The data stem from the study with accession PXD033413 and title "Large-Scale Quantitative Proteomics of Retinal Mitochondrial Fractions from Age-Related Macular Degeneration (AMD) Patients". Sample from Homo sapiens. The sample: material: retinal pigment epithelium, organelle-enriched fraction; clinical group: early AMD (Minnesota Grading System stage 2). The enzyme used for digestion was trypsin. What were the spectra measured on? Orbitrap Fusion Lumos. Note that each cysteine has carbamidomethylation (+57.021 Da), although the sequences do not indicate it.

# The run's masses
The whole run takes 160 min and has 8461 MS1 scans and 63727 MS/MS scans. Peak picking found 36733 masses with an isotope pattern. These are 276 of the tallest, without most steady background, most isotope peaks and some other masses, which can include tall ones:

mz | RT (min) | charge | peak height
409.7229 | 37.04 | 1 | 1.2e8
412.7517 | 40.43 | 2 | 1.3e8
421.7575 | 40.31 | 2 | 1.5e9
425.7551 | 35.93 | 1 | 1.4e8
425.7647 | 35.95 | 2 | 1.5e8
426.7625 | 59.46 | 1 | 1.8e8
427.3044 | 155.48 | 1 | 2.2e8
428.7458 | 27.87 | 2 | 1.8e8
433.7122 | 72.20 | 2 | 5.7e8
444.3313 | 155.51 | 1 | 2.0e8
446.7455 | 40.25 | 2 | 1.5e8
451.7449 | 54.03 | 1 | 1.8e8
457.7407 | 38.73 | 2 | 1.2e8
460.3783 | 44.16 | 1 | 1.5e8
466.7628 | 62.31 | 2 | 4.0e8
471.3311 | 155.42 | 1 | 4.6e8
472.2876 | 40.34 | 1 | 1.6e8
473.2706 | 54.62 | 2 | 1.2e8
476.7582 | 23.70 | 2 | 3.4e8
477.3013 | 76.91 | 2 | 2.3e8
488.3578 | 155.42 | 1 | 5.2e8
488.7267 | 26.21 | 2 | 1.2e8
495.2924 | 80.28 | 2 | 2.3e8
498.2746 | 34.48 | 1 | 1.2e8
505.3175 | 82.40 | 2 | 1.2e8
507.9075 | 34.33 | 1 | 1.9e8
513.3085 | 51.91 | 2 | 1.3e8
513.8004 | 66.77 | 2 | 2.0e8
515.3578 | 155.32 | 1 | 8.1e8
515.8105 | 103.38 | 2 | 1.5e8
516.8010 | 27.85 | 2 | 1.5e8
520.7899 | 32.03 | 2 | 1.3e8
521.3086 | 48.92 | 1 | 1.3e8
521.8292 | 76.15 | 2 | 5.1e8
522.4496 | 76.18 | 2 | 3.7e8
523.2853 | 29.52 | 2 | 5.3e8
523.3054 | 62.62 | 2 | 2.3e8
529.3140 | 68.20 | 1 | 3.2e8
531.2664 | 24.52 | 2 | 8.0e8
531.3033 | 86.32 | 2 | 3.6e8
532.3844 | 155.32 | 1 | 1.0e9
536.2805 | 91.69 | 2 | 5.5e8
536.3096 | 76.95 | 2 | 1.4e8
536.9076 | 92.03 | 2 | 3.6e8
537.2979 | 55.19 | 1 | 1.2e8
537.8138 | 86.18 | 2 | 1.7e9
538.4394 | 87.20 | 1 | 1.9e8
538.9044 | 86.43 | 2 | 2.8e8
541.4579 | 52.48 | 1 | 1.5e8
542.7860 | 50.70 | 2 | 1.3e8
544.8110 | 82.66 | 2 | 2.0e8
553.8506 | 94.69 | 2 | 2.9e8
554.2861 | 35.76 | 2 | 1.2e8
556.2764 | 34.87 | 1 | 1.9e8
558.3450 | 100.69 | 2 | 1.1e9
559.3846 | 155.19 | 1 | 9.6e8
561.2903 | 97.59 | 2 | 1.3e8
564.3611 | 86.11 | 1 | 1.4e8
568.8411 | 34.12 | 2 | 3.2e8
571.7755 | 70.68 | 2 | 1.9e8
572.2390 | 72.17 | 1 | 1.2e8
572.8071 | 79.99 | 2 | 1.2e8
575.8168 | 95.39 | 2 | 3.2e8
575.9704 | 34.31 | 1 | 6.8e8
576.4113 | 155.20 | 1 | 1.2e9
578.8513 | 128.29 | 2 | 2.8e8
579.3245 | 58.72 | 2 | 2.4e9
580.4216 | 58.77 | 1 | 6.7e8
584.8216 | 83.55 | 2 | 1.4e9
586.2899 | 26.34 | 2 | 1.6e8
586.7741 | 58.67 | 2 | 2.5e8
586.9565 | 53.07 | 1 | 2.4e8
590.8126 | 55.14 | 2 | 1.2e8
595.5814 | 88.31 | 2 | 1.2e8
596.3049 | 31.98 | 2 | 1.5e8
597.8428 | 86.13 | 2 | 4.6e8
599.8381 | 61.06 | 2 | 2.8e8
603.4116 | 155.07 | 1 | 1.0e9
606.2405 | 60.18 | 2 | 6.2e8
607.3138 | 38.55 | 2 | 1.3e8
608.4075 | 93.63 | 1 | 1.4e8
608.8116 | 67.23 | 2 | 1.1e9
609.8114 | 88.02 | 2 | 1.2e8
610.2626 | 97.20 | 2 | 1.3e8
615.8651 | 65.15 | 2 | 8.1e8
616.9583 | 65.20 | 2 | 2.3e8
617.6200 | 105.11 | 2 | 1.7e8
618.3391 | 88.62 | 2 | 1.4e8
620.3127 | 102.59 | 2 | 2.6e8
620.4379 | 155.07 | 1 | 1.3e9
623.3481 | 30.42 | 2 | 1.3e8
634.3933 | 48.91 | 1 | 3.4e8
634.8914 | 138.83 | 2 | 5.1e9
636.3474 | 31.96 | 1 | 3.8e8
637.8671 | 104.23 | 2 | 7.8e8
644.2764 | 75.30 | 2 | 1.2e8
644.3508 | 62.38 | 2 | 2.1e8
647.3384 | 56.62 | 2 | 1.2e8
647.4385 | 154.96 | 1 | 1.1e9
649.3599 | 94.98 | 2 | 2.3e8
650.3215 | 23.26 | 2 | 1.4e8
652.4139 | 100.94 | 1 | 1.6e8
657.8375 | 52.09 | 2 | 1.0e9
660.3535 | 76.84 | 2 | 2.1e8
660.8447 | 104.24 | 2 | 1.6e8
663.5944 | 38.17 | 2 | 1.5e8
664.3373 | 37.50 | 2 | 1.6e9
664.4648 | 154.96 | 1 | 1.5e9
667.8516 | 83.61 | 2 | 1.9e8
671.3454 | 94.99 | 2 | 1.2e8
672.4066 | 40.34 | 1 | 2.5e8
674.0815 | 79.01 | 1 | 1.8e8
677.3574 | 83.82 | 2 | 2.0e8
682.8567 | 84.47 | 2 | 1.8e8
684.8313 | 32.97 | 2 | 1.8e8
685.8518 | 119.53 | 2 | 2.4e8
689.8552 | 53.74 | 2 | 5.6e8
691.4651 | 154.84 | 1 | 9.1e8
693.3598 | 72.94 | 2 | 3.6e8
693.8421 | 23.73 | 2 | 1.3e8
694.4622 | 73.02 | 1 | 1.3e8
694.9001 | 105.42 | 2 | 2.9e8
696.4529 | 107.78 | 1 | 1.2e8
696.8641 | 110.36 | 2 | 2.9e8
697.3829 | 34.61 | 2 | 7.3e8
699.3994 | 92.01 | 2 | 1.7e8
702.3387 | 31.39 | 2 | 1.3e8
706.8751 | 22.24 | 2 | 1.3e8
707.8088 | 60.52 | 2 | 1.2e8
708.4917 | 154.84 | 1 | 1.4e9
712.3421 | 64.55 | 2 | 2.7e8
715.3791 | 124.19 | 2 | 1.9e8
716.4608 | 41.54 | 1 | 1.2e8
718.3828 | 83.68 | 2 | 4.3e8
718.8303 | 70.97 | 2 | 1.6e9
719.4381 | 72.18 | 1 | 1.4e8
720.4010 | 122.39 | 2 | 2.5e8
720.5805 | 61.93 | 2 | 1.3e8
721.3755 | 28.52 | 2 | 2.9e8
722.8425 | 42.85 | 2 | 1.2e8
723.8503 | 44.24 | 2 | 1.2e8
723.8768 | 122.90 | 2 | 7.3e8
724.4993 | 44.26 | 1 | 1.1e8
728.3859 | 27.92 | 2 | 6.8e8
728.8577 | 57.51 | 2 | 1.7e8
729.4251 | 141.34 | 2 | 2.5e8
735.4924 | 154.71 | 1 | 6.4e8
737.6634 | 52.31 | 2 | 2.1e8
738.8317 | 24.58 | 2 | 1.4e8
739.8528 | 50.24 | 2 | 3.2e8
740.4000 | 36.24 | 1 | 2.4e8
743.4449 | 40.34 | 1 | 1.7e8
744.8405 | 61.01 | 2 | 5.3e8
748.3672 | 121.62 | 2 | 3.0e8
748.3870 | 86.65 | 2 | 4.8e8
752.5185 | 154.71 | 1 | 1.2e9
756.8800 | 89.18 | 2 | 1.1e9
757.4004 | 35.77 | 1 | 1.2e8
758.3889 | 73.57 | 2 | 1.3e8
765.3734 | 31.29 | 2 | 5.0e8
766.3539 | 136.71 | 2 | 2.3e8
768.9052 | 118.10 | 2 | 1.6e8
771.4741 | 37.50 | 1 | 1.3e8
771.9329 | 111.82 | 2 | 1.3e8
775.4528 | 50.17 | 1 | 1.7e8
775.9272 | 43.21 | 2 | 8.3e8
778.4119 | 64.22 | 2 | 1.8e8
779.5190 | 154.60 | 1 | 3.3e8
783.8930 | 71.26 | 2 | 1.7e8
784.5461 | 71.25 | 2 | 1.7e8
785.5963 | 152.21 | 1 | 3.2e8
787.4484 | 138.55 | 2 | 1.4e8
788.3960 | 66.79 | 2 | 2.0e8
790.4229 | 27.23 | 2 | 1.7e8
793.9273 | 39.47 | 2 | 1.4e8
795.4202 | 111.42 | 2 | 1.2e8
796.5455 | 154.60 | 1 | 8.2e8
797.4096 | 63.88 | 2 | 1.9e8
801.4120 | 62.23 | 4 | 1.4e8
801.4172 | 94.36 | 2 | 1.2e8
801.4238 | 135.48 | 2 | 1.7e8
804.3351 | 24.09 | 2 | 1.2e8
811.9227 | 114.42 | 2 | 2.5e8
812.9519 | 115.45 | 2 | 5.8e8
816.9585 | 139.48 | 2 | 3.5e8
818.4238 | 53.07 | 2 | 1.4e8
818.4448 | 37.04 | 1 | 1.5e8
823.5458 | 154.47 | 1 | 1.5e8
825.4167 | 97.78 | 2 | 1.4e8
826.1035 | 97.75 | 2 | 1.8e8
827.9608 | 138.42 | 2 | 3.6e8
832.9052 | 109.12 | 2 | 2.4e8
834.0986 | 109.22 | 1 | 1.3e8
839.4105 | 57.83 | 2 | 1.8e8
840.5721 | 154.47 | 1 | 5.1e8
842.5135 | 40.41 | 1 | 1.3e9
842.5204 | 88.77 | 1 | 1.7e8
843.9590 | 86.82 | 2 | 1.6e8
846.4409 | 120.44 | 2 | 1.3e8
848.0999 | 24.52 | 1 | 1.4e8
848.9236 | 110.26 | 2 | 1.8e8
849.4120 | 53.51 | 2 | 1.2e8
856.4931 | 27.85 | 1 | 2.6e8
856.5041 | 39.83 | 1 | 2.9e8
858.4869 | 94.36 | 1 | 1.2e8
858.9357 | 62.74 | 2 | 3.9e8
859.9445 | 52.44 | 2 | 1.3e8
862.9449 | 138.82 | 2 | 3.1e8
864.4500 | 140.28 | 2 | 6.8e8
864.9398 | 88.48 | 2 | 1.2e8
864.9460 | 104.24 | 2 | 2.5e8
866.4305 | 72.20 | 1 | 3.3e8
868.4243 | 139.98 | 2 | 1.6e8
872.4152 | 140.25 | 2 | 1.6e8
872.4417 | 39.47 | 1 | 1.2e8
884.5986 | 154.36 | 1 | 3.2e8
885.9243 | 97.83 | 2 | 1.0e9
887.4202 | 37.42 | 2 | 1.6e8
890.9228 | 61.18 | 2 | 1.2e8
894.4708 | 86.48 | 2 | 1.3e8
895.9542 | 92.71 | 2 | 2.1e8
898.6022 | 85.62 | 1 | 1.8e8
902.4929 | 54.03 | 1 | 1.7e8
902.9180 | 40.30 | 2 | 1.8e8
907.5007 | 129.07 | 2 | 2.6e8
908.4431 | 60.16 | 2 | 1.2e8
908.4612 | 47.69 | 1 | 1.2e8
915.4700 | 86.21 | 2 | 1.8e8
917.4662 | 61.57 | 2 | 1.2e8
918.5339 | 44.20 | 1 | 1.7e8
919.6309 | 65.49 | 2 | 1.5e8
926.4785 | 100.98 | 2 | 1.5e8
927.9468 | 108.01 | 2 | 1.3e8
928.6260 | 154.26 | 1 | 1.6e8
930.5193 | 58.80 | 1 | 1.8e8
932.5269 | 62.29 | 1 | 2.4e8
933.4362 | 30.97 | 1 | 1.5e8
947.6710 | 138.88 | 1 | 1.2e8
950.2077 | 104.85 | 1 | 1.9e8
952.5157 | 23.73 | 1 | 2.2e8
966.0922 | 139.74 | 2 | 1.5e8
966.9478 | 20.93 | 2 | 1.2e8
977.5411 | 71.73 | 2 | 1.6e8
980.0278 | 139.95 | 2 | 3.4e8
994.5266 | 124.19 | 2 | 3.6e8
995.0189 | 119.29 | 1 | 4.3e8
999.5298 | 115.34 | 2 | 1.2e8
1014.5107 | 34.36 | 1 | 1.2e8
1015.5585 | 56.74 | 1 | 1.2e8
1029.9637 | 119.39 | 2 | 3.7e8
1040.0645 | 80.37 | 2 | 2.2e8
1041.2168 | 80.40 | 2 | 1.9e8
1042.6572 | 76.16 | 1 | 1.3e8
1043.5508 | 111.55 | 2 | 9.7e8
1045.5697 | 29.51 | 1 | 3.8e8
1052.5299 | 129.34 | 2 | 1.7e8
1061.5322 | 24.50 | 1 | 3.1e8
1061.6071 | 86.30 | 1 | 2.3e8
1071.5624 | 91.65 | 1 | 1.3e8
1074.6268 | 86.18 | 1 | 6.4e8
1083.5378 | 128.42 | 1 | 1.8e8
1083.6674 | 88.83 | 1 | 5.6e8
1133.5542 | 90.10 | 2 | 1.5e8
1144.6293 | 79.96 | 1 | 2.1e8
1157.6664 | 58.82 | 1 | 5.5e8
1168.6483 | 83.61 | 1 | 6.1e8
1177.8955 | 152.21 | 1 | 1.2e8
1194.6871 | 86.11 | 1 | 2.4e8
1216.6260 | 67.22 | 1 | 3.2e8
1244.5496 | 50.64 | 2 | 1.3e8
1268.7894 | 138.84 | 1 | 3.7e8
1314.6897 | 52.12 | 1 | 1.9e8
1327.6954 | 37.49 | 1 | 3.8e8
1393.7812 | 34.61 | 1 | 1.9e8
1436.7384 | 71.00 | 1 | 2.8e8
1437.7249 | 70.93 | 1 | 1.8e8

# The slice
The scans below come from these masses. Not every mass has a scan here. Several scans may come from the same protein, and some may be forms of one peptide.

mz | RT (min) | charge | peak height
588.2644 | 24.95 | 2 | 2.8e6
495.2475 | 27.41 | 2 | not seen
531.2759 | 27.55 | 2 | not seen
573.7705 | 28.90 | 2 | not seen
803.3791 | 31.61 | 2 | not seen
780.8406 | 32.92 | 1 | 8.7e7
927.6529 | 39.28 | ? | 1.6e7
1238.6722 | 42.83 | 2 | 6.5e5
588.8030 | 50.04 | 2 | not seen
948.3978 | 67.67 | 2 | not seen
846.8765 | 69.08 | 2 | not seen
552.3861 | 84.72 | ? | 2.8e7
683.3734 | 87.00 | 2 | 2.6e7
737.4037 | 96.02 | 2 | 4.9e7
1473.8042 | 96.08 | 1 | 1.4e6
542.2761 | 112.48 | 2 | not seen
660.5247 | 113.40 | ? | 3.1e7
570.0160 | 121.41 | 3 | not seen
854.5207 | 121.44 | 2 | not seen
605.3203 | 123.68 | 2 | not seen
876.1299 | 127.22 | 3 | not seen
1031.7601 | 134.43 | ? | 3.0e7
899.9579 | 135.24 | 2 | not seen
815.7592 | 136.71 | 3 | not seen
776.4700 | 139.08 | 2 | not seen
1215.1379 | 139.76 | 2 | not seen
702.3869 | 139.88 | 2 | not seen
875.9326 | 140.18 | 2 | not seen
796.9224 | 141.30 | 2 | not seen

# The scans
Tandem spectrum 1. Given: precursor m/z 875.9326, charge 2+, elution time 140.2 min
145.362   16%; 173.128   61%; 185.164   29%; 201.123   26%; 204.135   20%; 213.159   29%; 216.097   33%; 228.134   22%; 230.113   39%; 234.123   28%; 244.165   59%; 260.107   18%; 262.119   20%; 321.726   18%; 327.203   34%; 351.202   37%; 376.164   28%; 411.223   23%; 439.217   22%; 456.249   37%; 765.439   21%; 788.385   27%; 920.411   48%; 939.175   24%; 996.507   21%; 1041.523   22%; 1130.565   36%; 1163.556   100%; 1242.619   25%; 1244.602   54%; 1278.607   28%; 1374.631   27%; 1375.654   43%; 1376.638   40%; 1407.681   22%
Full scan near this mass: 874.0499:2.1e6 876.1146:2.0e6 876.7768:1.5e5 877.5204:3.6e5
Fragment assignments:
185.164  a2+
213.159  b2+
244.165  y2+
327.203  b3+
376.164  int(NFN)
439.217  y4-NH3+
456.249  y4+
788.385  y7+
1163.556  y10+
1278.607  b11-NH3+
1375.654  b12-NH3+
Ranking:
* VLNFNPFMAFNPDPK, 0.90
Protein: Carnitine O-palmitoyltransferase 2, mitochondrial (CPT2, P23786)

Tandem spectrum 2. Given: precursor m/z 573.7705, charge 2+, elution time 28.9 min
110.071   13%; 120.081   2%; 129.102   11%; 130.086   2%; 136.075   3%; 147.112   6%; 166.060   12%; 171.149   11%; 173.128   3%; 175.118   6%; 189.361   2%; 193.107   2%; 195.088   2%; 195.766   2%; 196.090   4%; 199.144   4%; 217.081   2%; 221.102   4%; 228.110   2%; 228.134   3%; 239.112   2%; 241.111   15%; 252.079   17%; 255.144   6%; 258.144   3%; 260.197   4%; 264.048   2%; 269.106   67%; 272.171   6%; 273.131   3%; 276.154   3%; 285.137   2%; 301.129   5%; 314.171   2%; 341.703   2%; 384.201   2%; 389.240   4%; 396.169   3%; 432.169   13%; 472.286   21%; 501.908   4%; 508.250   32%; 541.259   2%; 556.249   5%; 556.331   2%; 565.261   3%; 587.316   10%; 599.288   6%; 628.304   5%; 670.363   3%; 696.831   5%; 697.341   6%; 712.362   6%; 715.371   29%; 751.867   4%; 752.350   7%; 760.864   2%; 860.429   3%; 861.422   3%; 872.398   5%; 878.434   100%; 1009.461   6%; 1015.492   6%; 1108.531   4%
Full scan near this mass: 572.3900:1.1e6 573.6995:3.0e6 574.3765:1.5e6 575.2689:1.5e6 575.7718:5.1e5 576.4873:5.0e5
Fragment assignments:
110.071  imm H
136.075  imm Y
175.118  y1+
228.134  y4-NH3++
241.111  a2+
255.144  y2-NH3+
269.106  b2+
272.171  y2+
273.131  int(HY-CO)
301.129  int(HY)
432.169  b3+
472.286  y4+
508.250  y8++
565.261  parent-NH3++
587.316  y5+
715.371  y6+
860.429  y7-H2O+
878.434  y7+
1015.492  y8+
Ranking:
* MHYQDSLPR, 0.99
Protein: Carnitine O-palmitoyltransferase 2, mitochondrial (CPT2, P23786)

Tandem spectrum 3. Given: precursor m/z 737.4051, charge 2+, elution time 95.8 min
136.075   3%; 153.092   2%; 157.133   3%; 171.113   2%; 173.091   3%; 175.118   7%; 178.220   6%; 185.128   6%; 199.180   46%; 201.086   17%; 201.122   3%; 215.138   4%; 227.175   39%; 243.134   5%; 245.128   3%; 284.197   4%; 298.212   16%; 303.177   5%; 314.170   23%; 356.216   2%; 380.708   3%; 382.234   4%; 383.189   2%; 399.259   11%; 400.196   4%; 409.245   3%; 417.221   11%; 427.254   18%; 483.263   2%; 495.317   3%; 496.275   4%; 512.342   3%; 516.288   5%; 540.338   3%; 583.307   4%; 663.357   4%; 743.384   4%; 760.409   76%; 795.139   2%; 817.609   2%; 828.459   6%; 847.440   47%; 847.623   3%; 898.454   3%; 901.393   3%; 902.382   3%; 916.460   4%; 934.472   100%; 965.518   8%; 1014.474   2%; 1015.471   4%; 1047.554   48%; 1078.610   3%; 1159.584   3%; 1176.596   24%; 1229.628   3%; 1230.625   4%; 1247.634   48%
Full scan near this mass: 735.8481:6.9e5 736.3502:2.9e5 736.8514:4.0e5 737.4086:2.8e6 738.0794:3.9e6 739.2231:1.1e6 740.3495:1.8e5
Fragment assignments:
157.133  int(LA-CO)
173.091  int(AE-CO)
175.118  y1+
185.128  int(LA)
199.180  a2+
201.086  int(AE)
201.122  int(LS)
215.138  int(EL-CO)
227.175  b2+
243.134  int(EL)
245.128  int(PF)
298.212  b3+
303.177  y2+
314.170  int(LAE)
380.708  y6++
399.259  a4+
400.196  y3-NH3+
409.245  b4-H2O+
417.221  y3+
427.254  b4+
512.342  a5+
516.288  y4+
540.338  b5+
663.357  y5+
743.384  y6-NH3+
760.409  y6+
847.440  y7+
916.460  y8-H2O+
934.472  y8+
1047.554  y9+
1176.596  y10+
1229.628  y11-H2O+
1230.625  y11-H2O+ isotope
1247.634  y11+
Ranking:
* LLAELSSPFVNQR, 0.99
Protein: TLC domain-containing protein 4 (TLCD4, Q96MV1)

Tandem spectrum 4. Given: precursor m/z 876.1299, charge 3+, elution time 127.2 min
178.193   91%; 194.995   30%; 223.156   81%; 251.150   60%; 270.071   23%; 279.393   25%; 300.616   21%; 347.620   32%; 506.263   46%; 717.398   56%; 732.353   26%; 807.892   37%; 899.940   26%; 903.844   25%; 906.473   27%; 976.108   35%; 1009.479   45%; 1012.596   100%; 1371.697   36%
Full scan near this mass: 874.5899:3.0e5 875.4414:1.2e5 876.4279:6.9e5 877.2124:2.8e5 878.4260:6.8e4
Fragment assignments:
223.156  a2+
251.150  b2+
717.398  y6+
807.892  b14++
1012.596  y9+
1371.697  y12+
Ranking:
* HISCPLLILHAEDDPVVPFQLGR, 0.60
Protein: Lysophosphatidylserine lipase ABHD12 (ABHD12, Q8N2K0), if the peptide is right

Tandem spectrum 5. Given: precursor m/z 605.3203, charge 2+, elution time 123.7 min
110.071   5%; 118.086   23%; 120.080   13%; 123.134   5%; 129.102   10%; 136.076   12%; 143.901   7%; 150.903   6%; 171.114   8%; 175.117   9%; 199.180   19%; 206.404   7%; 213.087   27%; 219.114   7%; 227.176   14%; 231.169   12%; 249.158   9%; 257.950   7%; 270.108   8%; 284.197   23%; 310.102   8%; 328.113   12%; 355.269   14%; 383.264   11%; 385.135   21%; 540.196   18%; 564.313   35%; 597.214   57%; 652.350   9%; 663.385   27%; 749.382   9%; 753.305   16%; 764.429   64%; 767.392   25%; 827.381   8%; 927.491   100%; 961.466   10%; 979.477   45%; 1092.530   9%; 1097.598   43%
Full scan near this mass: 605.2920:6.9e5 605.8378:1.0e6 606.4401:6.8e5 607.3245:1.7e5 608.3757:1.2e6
Fragment assignments:
118.086  y1+
199.180  a2+
227.176  b2+
231.169  y2+
270.108  int(GPD)
284.197  b3+
328.113  int(PDD)
355.269  a4+
383.264  b4+
385.135  int(GPDD)
540.196  int(PDDPD)
749.382  b8-H2O+
767.392  b8+
827.381  y8+
961.466  b10-H2O+
979.477  b10+
Ranking:
* ILGVGPDDPDLV, 0.99
Protein: Lanosterol synthase (LSS, P48449)

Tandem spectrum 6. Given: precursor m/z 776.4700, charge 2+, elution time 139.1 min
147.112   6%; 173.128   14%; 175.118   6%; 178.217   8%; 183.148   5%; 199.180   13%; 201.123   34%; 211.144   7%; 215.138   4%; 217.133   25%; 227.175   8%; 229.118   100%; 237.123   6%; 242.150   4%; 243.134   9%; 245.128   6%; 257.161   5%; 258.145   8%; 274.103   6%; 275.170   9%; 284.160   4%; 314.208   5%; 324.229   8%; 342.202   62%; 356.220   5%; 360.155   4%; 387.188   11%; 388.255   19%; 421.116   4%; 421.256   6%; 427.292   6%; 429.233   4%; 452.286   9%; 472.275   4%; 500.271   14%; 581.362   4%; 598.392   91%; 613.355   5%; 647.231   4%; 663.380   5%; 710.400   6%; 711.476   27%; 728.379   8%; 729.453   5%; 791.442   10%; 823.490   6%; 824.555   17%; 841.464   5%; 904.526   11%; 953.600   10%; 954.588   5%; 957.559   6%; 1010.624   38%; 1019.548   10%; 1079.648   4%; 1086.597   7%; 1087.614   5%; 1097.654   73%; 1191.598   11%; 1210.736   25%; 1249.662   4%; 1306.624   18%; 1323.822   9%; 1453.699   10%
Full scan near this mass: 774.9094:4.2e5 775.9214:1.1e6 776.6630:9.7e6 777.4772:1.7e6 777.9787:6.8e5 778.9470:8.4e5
Fragment assignments:
147.112  y1+
183.148  int(LP-CO)
199.180  int(LL-CO)
201.123  a2+
211.144  int(LP)
215.138  int(EL-CO)
227.175  int(LL)
229.118  b2+
242.150  int(LQ)
243.134  int(EL)
257.161  y2-H2O+
258.145  y2-NH3+
274.103  int(SGE)
275.170  y2+
314.208  a3+
324.229  int(ILP)
342.202  b3+
356.220  int(ELL)
387.188  int(LSGE)
388.255  y3+
452.286  int(PILQ)
581.362  y5-NH3+
598.392  y5+
711.476  y6+
728.379  b7+
824.555  y7+
841.464  b8+
953.600  y8+
1010.624  y9+
1079.648  y10-H2O+
1097.654  y10+
1210.736  y11+
1323.822  y12+
Ranking:
* VELLSGEILPILQK, 0.99
Protein: Peroxisomal acyl-coenzyme A oxidase 2 (ACOX2, Q99424)

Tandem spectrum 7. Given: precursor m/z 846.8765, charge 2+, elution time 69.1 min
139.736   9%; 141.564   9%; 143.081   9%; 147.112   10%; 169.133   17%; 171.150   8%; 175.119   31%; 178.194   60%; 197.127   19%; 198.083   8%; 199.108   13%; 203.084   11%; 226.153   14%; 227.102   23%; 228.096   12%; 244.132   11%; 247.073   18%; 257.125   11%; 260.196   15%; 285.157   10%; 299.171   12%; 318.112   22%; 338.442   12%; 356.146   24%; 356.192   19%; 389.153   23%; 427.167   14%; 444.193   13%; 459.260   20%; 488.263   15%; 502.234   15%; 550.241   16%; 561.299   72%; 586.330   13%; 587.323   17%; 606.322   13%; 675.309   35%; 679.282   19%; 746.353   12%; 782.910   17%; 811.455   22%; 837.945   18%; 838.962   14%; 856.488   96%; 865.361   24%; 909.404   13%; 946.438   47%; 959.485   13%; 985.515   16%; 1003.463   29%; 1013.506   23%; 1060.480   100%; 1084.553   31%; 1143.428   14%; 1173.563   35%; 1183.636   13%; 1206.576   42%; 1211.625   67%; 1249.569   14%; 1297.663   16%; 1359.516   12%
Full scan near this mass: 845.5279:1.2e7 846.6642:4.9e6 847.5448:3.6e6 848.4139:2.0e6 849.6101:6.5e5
Fragment assignments:
143.081  b2+
175.119  y1+
318.112  int(AMD)
389.153  b4+
502.234  y9++
550.241  y4+
679.282  y5+
946.438  y8+
1003.463  y9+
1060.480  y10+
1173.563  y11+
Ranking:
* AAMDMLGGPGIESQCR, 0.99
Protein: Hydroxysteroid dehydrogenase-like protein 2 (HSDL2, Q6YN16)

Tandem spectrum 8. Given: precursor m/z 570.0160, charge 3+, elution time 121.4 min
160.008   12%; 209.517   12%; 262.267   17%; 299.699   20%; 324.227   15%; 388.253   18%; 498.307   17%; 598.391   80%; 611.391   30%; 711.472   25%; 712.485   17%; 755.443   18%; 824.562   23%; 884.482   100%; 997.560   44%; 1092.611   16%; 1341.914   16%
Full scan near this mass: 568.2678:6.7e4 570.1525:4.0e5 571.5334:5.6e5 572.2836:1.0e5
Compared with scan 6, this peptide measures about 156.10 Da heavier. Recurring here: that scan's y3+, y5+, y6+ and y7+. Shifted by that mass: that scan's b3+ to 498.307 (b4+ here), b7+ to 884.482 (b8+ here), b8+ to 997.560 (b9+ here).
Fragment assignments:
299.699  y5++
324.227  int(ILP)
388.253  y3+
498.307  b4+
598.391  y5+
611.391  b5+
711.472  y6+
755.443  b7+
824.562  y7+
884.482  b8+
997.560  b9+
Ranking:
* RVELLSGEILPILQK, 0.99
Protein: Peroxisomal acyl-coenzyme A oxidase 2 (ACOX2, Q99424)

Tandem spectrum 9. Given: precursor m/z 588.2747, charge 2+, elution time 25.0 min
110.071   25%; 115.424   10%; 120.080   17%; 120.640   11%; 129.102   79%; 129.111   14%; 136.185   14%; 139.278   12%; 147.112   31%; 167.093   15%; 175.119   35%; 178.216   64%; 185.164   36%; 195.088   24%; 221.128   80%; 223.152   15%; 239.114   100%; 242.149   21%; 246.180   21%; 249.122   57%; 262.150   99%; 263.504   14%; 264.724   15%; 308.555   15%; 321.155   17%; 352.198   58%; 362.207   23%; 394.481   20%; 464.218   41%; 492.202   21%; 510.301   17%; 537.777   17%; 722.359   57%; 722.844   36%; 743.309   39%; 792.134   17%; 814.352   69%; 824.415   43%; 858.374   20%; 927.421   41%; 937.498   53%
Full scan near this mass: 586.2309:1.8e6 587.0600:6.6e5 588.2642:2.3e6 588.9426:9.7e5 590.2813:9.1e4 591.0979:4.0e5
Fragment assignments:
110.071  imm H
120.080  imm F
175.119  y1+
221.128  a2+
249.122  b2+
262.150  y2+
362.207  b3+
464.218  y8++
492.202  y4+
743.309  y6+
814.352  y7+
927.421  y8+
Ranking:
* TFLANHDDSR, 0.99
Protein: Polymerase delta-interacting protein 2 (POLDIP2, Q9Y2S7)

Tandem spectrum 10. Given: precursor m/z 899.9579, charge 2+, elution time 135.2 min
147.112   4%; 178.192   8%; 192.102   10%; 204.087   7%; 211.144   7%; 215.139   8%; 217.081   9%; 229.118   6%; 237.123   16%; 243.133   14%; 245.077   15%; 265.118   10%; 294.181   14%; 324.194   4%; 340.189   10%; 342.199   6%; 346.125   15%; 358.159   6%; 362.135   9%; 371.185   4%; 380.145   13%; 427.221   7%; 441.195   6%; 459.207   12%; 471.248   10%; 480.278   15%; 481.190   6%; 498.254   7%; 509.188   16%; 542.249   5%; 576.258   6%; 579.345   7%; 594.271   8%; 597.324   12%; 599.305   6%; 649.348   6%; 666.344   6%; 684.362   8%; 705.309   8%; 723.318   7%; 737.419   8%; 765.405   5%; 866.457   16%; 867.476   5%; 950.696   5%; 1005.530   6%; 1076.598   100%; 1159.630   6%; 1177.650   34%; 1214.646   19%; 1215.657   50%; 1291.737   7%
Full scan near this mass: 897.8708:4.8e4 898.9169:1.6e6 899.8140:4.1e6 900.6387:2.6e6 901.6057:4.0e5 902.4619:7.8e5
Fragment assignments:
147.112  y1+
211.144  int(PI)
215.139  int(LT)
217.081  int(TD)
237.123  a2+
243.133  int(EL)
245.077  int(DE)
265.118  b2+
294.181  y2+
346.125  int(TDE)
358.159  int(DEL)
362.135  b3-H2O+
380.145  b3+
427.221  int(PIES)
459.207  int(TDEL)
480.278  y4+
481.190  a4+
498.254  int(PIESA)
509.188  b4+
579.345  y5+
597.324  int(PIESAV)
705.309  b6-H2O+
723.318  b6+
737.419  y7+
866.457  y8+
1076.598  y10+
1159.630  y11-H2O+
1177.650  y11+
Ranking:
* YTDELTPIESAVSVFK, 0.99
Protein: NADH dehydrogenase [ubiquinone] iron-sulfur protein 3, mitochondrial (NDUFS3, O75489)

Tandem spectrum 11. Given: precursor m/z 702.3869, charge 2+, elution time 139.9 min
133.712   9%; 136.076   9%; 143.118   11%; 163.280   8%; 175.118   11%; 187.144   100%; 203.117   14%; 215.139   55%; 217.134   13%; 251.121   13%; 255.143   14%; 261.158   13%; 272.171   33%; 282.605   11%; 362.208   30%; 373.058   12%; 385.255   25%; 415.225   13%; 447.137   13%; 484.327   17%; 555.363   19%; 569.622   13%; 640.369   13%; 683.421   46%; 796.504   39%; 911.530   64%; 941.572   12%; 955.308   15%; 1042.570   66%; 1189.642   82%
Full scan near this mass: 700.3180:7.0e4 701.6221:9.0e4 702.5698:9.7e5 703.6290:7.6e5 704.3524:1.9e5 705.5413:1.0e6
Fragment assignments:
175.118  y1+
187.144  a2+
215.139  b2+
255.143  y2-NH3+
261.158  int(LF)
272.171  y2+
362.208  b3+
385.255  y3+
484.327  y4+
555.363  y5+
683.421  y6+
796.504  y7+
911.530  y8+
1042.570  y9+
1189.642  y10+
Ranking:
* TLFMDLQAVLPR, 0.99
Protein: Sigma intracellular receptor 2 (TMEM97, Q5BJF2)

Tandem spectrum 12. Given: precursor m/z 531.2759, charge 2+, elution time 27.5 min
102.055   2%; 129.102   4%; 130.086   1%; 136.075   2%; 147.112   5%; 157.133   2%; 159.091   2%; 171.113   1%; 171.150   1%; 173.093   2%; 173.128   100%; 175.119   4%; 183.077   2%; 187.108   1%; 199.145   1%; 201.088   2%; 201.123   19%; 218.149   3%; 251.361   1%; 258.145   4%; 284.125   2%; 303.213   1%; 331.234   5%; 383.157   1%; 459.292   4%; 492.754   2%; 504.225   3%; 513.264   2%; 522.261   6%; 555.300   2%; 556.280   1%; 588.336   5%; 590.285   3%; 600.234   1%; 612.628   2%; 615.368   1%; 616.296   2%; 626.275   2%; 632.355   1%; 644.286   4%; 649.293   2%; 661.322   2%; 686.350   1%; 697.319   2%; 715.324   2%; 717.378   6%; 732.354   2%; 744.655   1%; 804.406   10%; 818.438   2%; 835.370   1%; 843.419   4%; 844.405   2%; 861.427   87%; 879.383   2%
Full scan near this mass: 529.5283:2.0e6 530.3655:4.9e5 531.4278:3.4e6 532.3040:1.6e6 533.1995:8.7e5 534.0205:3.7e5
Fragment assignments:
102.055  imm E
129.102  y1-H2O+
130.086  y1-NH3+
147.112  y1+
171.113  int(LG)
173.128  a2+
201.123  b2+
218.149  y2+
258.145  b3+
331.234  y3+
459.292  y4+
588.336  y5+
717.378  y6+
804.406  y7+
843.419  y8-H2O+
844.405  b8+
861.427  y8+
Ranking:
* SLGSEEQIAK, 0.99
Protein: Peroxisomal acyl-coenzyme A oxidase 2 (ACOX2, Q99424)

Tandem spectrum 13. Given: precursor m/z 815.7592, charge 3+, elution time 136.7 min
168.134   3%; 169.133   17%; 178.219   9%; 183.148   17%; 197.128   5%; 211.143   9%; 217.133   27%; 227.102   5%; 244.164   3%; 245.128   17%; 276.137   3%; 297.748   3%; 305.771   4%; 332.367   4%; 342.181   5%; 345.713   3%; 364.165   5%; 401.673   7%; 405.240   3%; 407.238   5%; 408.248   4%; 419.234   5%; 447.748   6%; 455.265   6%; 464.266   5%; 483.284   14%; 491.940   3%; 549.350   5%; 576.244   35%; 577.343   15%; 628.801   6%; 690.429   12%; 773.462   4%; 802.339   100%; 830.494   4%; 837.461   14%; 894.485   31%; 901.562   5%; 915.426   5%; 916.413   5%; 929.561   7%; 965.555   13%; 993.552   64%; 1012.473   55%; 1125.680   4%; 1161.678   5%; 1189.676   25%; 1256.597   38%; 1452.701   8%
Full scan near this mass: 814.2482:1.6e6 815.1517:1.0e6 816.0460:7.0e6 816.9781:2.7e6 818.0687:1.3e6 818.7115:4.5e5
Fragment assignments:
169.133  int(VP-CO)
183.148  int(PI-CO)
197.128  int(VP)
211.143  int(PI)
217.133  int(PF-CO)
227.102  int(PE)
245.128  int(PF)
342.181  int(PFP)
345.713  b7++
364.165  y3+
401.673  y7++
407.238  b4+
419.234  b8++
447.748  b9++
455.265  int(PFPI)
464.266  b5+
549.350  a6+
576.244  y5+
577.343  b6+
628.801  y11++
690.429  b7+
773.462  b8-CH4SO+
802.339  y7+
837.461  b8+
894.485  b9+
915.426  y8+
929.561  b10-CH4SO+
965.555  a10+
993.552  b10+
1012.473  y9+
1125.680  b12-CH4SO+
1161.678  a12+
1189.676  b12+
1256.597  y11+
1452.701  y13+
Ranking:
* AVVHGILM[+15.9949]GVPVPFPIPEPDGCK, 0.99
Protein: NPC intracellular cholesterol transporter 2 (NPC2, P61916)

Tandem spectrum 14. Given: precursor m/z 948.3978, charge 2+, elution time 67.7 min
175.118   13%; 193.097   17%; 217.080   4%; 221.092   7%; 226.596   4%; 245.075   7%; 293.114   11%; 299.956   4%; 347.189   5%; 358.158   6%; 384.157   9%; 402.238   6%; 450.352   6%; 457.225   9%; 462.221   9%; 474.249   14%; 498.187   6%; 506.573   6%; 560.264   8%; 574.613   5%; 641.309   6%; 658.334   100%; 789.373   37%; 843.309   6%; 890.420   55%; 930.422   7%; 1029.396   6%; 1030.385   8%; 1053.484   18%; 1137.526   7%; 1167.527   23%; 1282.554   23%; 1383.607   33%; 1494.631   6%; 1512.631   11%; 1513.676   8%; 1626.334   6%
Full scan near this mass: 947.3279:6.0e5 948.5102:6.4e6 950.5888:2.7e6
Fragment assignments:
175.118  y1+
193.097  a2+
217.080  int(TD)
221.092  b2+
293.114  int(YE)
384.157  b3+
457.225  y4-NH3+
474.249  y4+
641.309  y6-NH3+
658.334  y6+
789.373  y7+
843.309  b7+
890.420  y8+
1053.484  y9+
1167.527  y10+
1282.554  y11+
1383.607  y12+
1494.631  y13-H2O+
1512.631  y13+
Ranking:
* GYYETDNYTMPSPAMR, 0.99
Protein: Fatty-acid amide hydrolase 1 (FAAH, O00519)

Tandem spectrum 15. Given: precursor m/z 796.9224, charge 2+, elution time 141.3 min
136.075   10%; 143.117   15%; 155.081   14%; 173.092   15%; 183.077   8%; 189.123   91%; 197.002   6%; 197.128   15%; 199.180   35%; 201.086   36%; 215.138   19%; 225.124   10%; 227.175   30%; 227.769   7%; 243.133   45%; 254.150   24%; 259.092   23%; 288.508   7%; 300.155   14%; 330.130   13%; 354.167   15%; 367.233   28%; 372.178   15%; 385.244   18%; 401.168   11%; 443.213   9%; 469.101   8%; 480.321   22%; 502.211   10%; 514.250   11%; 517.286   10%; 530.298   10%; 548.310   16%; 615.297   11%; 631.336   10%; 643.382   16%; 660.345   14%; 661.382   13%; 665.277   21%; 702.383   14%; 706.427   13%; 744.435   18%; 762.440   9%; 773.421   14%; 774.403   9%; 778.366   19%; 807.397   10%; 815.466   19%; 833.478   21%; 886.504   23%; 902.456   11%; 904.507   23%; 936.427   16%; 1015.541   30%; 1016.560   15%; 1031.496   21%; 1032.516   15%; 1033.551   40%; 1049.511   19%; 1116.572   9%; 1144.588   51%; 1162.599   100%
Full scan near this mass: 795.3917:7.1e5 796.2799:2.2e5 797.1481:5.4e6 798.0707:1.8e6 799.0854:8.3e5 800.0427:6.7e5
Fragment assignments:
136.075  imm Y
155.081  int(TA-H2O)
173.092  int(TA)
183.077  int(AE-H2O)
189.123  y2+
197.128  int(TI-H2O)
199.180  a2+
201.086  int(AE)
215.138  int(TI)
225.124  int(EI-H2O)
227.175  b2+
243.133  int(EI)
259.092  int(EE)
300.155  y3-H2O+
330.130  int(AEE)
354.167  int(EEI-H2O)
367.233  b4-H2O+
372.178  int(EEI)
385.244  b4+
401.168  int(AAEE)
443.213  int(AEEI)
480.321  b5-H2O+
643.382  b6-H2O+
744.435  b7-H2O+
762.440  b7+
815.466  b8-H2O+
833.478  b8+
886.504  b9-H2O+
904.507  b9+
1015.541  b10-H2O+
1033.551  b10+
1144.588  b11-H2O+
1162.599  b11+
Ranking:
* LLGTIYTAAEEIEAV, 0.98
Protein: Hydroxysteroid dehydrogenase-like protein 2 (HSDL2, Q6YN16)

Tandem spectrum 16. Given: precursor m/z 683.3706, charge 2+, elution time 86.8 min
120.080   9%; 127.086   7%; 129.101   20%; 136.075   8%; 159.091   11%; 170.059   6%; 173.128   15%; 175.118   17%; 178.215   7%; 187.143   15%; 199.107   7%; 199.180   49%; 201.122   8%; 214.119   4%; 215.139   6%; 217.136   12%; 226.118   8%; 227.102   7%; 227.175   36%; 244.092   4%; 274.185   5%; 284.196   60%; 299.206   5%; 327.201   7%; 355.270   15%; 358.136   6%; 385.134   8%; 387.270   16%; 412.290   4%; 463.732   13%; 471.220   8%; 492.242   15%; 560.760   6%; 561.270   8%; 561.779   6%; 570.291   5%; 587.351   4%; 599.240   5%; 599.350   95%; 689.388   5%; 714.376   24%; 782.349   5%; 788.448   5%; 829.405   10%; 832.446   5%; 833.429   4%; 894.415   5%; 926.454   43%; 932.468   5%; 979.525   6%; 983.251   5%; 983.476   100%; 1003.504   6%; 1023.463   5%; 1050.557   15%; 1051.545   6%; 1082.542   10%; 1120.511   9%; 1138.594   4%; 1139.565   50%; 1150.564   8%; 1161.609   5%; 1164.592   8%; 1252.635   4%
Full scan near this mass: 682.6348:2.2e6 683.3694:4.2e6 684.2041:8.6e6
Relative to scan 5, the neutral mass is about 156.10 Da heavier. The peaks in common include scan 5's b2+ and b3+. Moved by the same mass: scan 5's y1+ to 274.185 (y2+ here), y2+ to 387.270 (y3+ here), y8+ to 983.476 (y9+ here).
Fragment assignments:
175.118  y1+
199.180  a2+
214.119  int(GVG)
227.175  b2+
274.185  y2+
284.196  b3+
327.201  int(LGVG)
385.134  int(GPDD)
387.270  y3+
463.732  y8++
492.242  y9++
561.779  y11-NH3++
570.291  y11++
599.350  y5+
714.376  y6+
829.405  y7+
926.454  y8+
983.476  y9+
1082.542  y10+
1139.565  y11+
Ranking:
* ILGVGPDDPDLVR, 0.99
Protein: Lanosterol synthase (LSS, P48449)

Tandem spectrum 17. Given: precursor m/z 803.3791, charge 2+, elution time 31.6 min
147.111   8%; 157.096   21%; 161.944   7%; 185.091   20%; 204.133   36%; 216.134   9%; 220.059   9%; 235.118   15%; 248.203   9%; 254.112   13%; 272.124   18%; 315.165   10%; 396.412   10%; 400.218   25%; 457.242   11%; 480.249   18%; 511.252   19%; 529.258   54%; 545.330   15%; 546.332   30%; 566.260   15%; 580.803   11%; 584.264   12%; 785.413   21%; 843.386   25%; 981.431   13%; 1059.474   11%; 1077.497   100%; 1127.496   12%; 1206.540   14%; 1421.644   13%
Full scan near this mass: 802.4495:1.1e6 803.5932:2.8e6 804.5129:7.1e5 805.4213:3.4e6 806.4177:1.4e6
Fragment assignments:
147.111  y1+
157.096  a2+
185.091  b2+
204.133  y2+
216.134  int(SK)
235.118  int(PH)
254.112  b3-H2O+
272.124  b3+
315.165  y3-H2O+
400.218  b4+
480.249  y4+
511.252  b5-H2O+
529.258  b5+
843.386  y7+
1077.497  y9+
1206.540  y10+
Ranking:
* SPSKEPHFTDFEGK, 0.99
Protein: Sodium-coupled neutral amino acid transporter 3 (SLC38A3, Q99624)

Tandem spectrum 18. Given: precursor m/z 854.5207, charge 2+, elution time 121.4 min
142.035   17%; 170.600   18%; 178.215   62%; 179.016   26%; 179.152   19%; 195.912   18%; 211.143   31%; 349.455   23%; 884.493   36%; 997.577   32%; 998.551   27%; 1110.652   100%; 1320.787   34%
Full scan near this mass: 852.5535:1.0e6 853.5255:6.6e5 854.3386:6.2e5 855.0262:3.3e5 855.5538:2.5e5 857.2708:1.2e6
Fragment assignments:
211.143  int(LP)
884.493  b8+
997.577  b9+
1110.652  b10+
1320.787  b12+
Ranking:
* RVELLSGEILPILQK, 0.85
Protein: Peroxisomal acyl-coenzyme A oxidase 2 (ACOX2, Q99424)

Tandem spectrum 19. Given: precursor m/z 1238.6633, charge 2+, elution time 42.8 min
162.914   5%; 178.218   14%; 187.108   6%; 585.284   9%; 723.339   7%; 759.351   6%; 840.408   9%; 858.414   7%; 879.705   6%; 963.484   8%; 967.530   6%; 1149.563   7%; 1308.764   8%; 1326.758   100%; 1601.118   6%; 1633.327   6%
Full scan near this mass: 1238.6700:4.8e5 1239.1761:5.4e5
Fragment assignments:
1149.563  b10+
1308.764  y11-H2O+
1326.758  y11+
Ranking:
* QMDKLDPLAHPLLQWIISSNR via the M+1 peak, 0.60
Protein: Protein mono-ADP-ribosyltransferase PARP6 (PARP6, Q2NL67), if the peptide is right

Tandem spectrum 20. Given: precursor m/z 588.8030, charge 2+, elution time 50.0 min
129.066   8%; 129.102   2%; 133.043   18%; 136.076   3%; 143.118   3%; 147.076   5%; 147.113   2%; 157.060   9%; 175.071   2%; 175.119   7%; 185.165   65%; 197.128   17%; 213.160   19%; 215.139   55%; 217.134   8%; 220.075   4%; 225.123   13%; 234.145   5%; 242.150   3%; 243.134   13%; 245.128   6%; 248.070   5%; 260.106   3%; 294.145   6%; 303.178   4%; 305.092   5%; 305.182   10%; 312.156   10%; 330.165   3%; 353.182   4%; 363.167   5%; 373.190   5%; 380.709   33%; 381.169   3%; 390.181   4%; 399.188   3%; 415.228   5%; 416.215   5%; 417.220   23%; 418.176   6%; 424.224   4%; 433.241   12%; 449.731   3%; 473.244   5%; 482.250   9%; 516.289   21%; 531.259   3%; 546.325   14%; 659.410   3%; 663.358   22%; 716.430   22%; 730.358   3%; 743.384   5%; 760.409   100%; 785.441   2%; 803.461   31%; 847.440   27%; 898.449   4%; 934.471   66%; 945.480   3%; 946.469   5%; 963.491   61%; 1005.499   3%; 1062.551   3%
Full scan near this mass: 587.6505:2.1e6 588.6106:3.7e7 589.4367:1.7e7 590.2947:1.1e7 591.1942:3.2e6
Against scan 3, the neutral mass is about 297.20 Da lighter. Shared peaks include scan 3's y2+, y3+, y4+, y5+, y6+, y6++, y7+ and y8+. Moved by the same mass: scan 3's b5+ to 243.134 (b2+ here).
Fragment assignments:
147.076  int(SS-CO)
157.060  int(SS-H2O)
175.071  int(SS)
175.119  y1+
215.139  a2+
217.134  int(PF-CO)
225.123  b2-H2O+
243.134  b2+
245.128  int(PF)
303.178  y2+
312.156  b3-H2O+
330.165  b3+
380.709  y6++
399.188  b4-H2O+
417.220  y3+
424.224  y7++
516.289  y4+
663.358  y5+
743.384  y6-NH3+
760.409  y6+
847.440  y7+
934.471  y8+
Ranking:
* ELSSPFVNQR, 0.99
Protein: TLC domain-containing protein 4 (TLCD4, Q96MV1)

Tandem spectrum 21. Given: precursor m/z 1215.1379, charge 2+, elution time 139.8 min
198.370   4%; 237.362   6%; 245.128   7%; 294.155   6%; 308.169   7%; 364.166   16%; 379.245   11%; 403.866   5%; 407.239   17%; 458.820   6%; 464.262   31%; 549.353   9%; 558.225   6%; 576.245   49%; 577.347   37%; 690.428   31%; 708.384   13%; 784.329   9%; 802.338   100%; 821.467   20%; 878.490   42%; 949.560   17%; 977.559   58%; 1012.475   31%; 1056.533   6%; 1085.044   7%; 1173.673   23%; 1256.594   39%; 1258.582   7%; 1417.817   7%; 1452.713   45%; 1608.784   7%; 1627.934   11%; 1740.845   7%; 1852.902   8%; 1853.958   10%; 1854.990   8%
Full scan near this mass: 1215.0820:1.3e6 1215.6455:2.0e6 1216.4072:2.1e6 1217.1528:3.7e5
Against scan 13, the neutral mass is about 15.99 Da lighter. Shared peaks include that scan's b6+, b7+, y3+, y5+, y7+, y9+, y11+ and y13+. Shifted by that mass: scan 13's b8+ to 821.467, b9+ to 878.490, b10+ to 977.559, b12+ to 1173.673.
Fragment assignments:
245.128  int(PF)
294.155  int(VHG)
308.169  int(HGI)
364.166  y3+
379.245  a4+
407.239  b4+
464.262  b5+
549.353  a6+
576.245  y5+
577.347  b6+
690.428  b7+
784.329  y7-H2O+
802.338  y7+
821.467  b8+
878.490  b9+
949.560  a10+
977.559  b10+
1012.475  y9+
1173.673  b12+
1256.594  y11+
1452.713  y13+
1627.934  b16+
Ranking:
* AVVHGILMGVPVPFPIPEPDGCK, 0.99
Protein: NPC intracellular cholesterol transporter 2 (NPC2, P61916)

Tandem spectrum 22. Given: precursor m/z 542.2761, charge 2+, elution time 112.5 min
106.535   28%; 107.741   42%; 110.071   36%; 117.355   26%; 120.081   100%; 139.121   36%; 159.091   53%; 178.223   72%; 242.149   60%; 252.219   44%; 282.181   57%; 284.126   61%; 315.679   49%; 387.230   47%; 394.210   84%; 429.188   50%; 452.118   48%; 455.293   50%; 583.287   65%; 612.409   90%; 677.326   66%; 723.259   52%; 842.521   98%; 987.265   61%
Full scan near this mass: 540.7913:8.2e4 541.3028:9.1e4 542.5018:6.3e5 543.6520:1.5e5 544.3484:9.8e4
Fragment assignments:
159.091  imm W
284.126  b3+
387.230  y4+
583.287  b5+
Ranking:
* ADPLWGGPSLA, 0.65
Protein: TLC domain-containing protein 4 (TLCD4, Q96MV1), if the peptide is right

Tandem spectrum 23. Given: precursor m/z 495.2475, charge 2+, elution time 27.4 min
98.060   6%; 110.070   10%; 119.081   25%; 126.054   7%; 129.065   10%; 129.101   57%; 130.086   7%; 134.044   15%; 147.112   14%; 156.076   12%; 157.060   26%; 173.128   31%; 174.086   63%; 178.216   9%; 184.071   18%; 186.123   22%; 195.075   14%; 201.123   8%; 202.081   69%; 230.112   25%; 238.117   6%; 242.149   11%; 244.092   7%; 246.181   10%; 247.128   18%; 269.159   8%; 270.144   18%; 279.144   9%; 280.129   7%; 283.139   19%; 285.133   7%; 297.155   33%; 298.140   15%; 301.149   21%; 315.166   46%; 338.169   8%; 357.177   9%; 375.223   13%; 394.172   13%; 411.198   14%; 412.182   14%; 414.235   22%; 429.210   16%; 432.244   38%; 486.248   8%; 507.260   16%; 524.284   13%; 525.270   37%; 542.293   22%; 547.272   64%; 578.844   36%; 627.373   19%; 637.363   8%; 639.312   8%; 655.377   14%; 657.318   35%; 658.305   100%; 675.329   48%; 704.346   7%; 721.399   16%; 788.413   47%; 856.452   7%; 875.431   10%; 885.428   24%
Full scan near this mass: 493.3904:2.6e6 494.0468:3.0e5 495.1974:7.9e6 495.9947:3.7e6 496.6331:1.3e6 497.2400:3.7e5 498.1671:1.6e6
Fragment assignments:
134.044  y1+
173.128  int(SL-CO)
174.086  a2+
184.071  b2-H2O+
186.123  int(GK)
201.123  int(SL)
202.081  b2+
242.149  int(LQ)
244.092  int(QN[+0.9840])
247.128  y2+
297.155  b3-H2O+
298.140  b3-NH3+
301.149  int(N[+0.9840]GK)
315.166  b3+
338.169  y6++
357.177  int(LQN[+0.9840])
375.223  y3+
414.235  y4-H2O+
429.210  int(QN[+0.9840]GK)
432.244  y4+
547.272  y5+
657.318  y6-H2O+
658.305  y6-NH3+
675.329  y6+
788.413  y7+
856.452  b8+
Ranking:
* NSLQN[+0.9840]GKLD, 0.99
Protein: TLC domain-containing protein 4 (TLCD4, Q96MV1)

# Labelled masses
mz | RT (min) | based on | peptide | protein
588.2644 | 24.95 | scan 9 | TFLANHDDSR | POLDIP2
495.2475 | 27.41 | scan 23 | NSLQN[+0.9840]GKLD | TLCD4
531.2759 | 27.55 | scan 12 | SLGSEEQIAK | ACOX2
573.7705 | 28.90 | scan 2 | MHYQDSLPR | CPT2
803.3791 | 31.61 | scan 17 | SPSKEPHFTDFEGK | SLC38A3
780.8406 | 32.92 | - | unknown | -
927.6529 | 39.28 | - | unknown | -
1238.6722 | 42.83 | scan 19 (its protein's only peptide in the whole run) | QMDKLDPLAHPLLQWIISSNR via the M+1 peak (uncertain) | PARP6, if the peptide is right (rests on one peptide)
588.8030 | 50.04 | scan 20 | ELSSPFVNQR | TLCD4
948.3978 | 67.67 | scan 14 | GYYETDNYTMPSPAMR | FAAH
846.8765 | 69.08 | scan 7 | AAMDMLGGPGIESQCR | HSDL2
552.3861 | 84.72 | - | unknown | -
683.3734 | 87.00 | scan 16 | ILGVGPDDPDLVR | LSS
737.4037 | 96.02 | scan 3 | LLAELSSPFVNQR | TLCD4
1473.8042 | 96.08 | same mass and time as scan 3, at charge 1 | LLAELSSPFVNQR | TLCD4
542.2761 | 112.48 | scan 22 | ADPLWGGPSLA (uncertain) | TLCD4, if the peptide is right
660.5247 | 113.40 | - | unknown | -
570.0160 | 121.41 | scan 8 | RVELLSGEILPILQK | ACOX2
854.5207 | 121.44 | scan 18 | RVELLSGEILPILQK | ACOX2
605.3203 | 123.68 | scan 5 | ILGVGPDDPDLV | LSS
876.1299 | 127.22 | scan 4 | HISCPLLILHAEDDPVVPFQLGR (uncertain) | ABHD12, if the peptide is right
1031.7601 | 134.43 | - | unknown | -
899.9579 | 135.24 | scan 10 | YTDELTPIESAVSVFK | NDUFS3
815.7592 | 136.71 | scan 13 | AVVHGILM[+15.9949]GVPVPFPIPEPDGCK | NPC2
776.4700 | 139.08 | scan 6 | VELLSGEILPILQK | ACOX2
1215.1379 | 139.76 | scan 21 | AVVHGILMGVPVPFPIPEPDGCK | NPC2
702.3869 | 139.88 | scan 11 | TLFMDLQAVLPR | TMEM97
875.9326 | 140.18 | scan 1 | VLNFNPFMAFNPDPK | CPT2
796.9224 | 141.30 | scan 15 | LLGTIYTAAEEIEAV | HSDL2

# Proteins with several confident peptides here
- Scans 1 and 2: 2 peptides of Carnitine O-palmitoyltransferase 2, mitochondrial (CPT2, P23786). These scans cover residues 43-51 and 128-142 of its 658 residues.
- Scans 3, 20 and 23: 3 peptides of TLC domain-containing protein 4 (TLCD4, Q96MV1). These scans cover residues 146-158 and 255-263 of its 263 residues. Scan 22 may belong here too.
- Scans 5 and 16: 2 peptides of Lanosterol synthase (LSS, P48449). These scans cover residues 163-175 of its 732 residues.
- Scans 6, 8, 12 and 18: 3 peptides of Peroxisomal acyl-coenzyme A oxidase 2 (ACOX2, Q99424). These scans cover residues 128-137 and 297-311 of its 681 residues.
- Scans 7 and 15: 2 peptides of Hydroxysteroid dehydrogenase-like protein 2 (HSDL2, Q6YN16). These scans cover residues 50-64 and 204-219 of its 418 residues.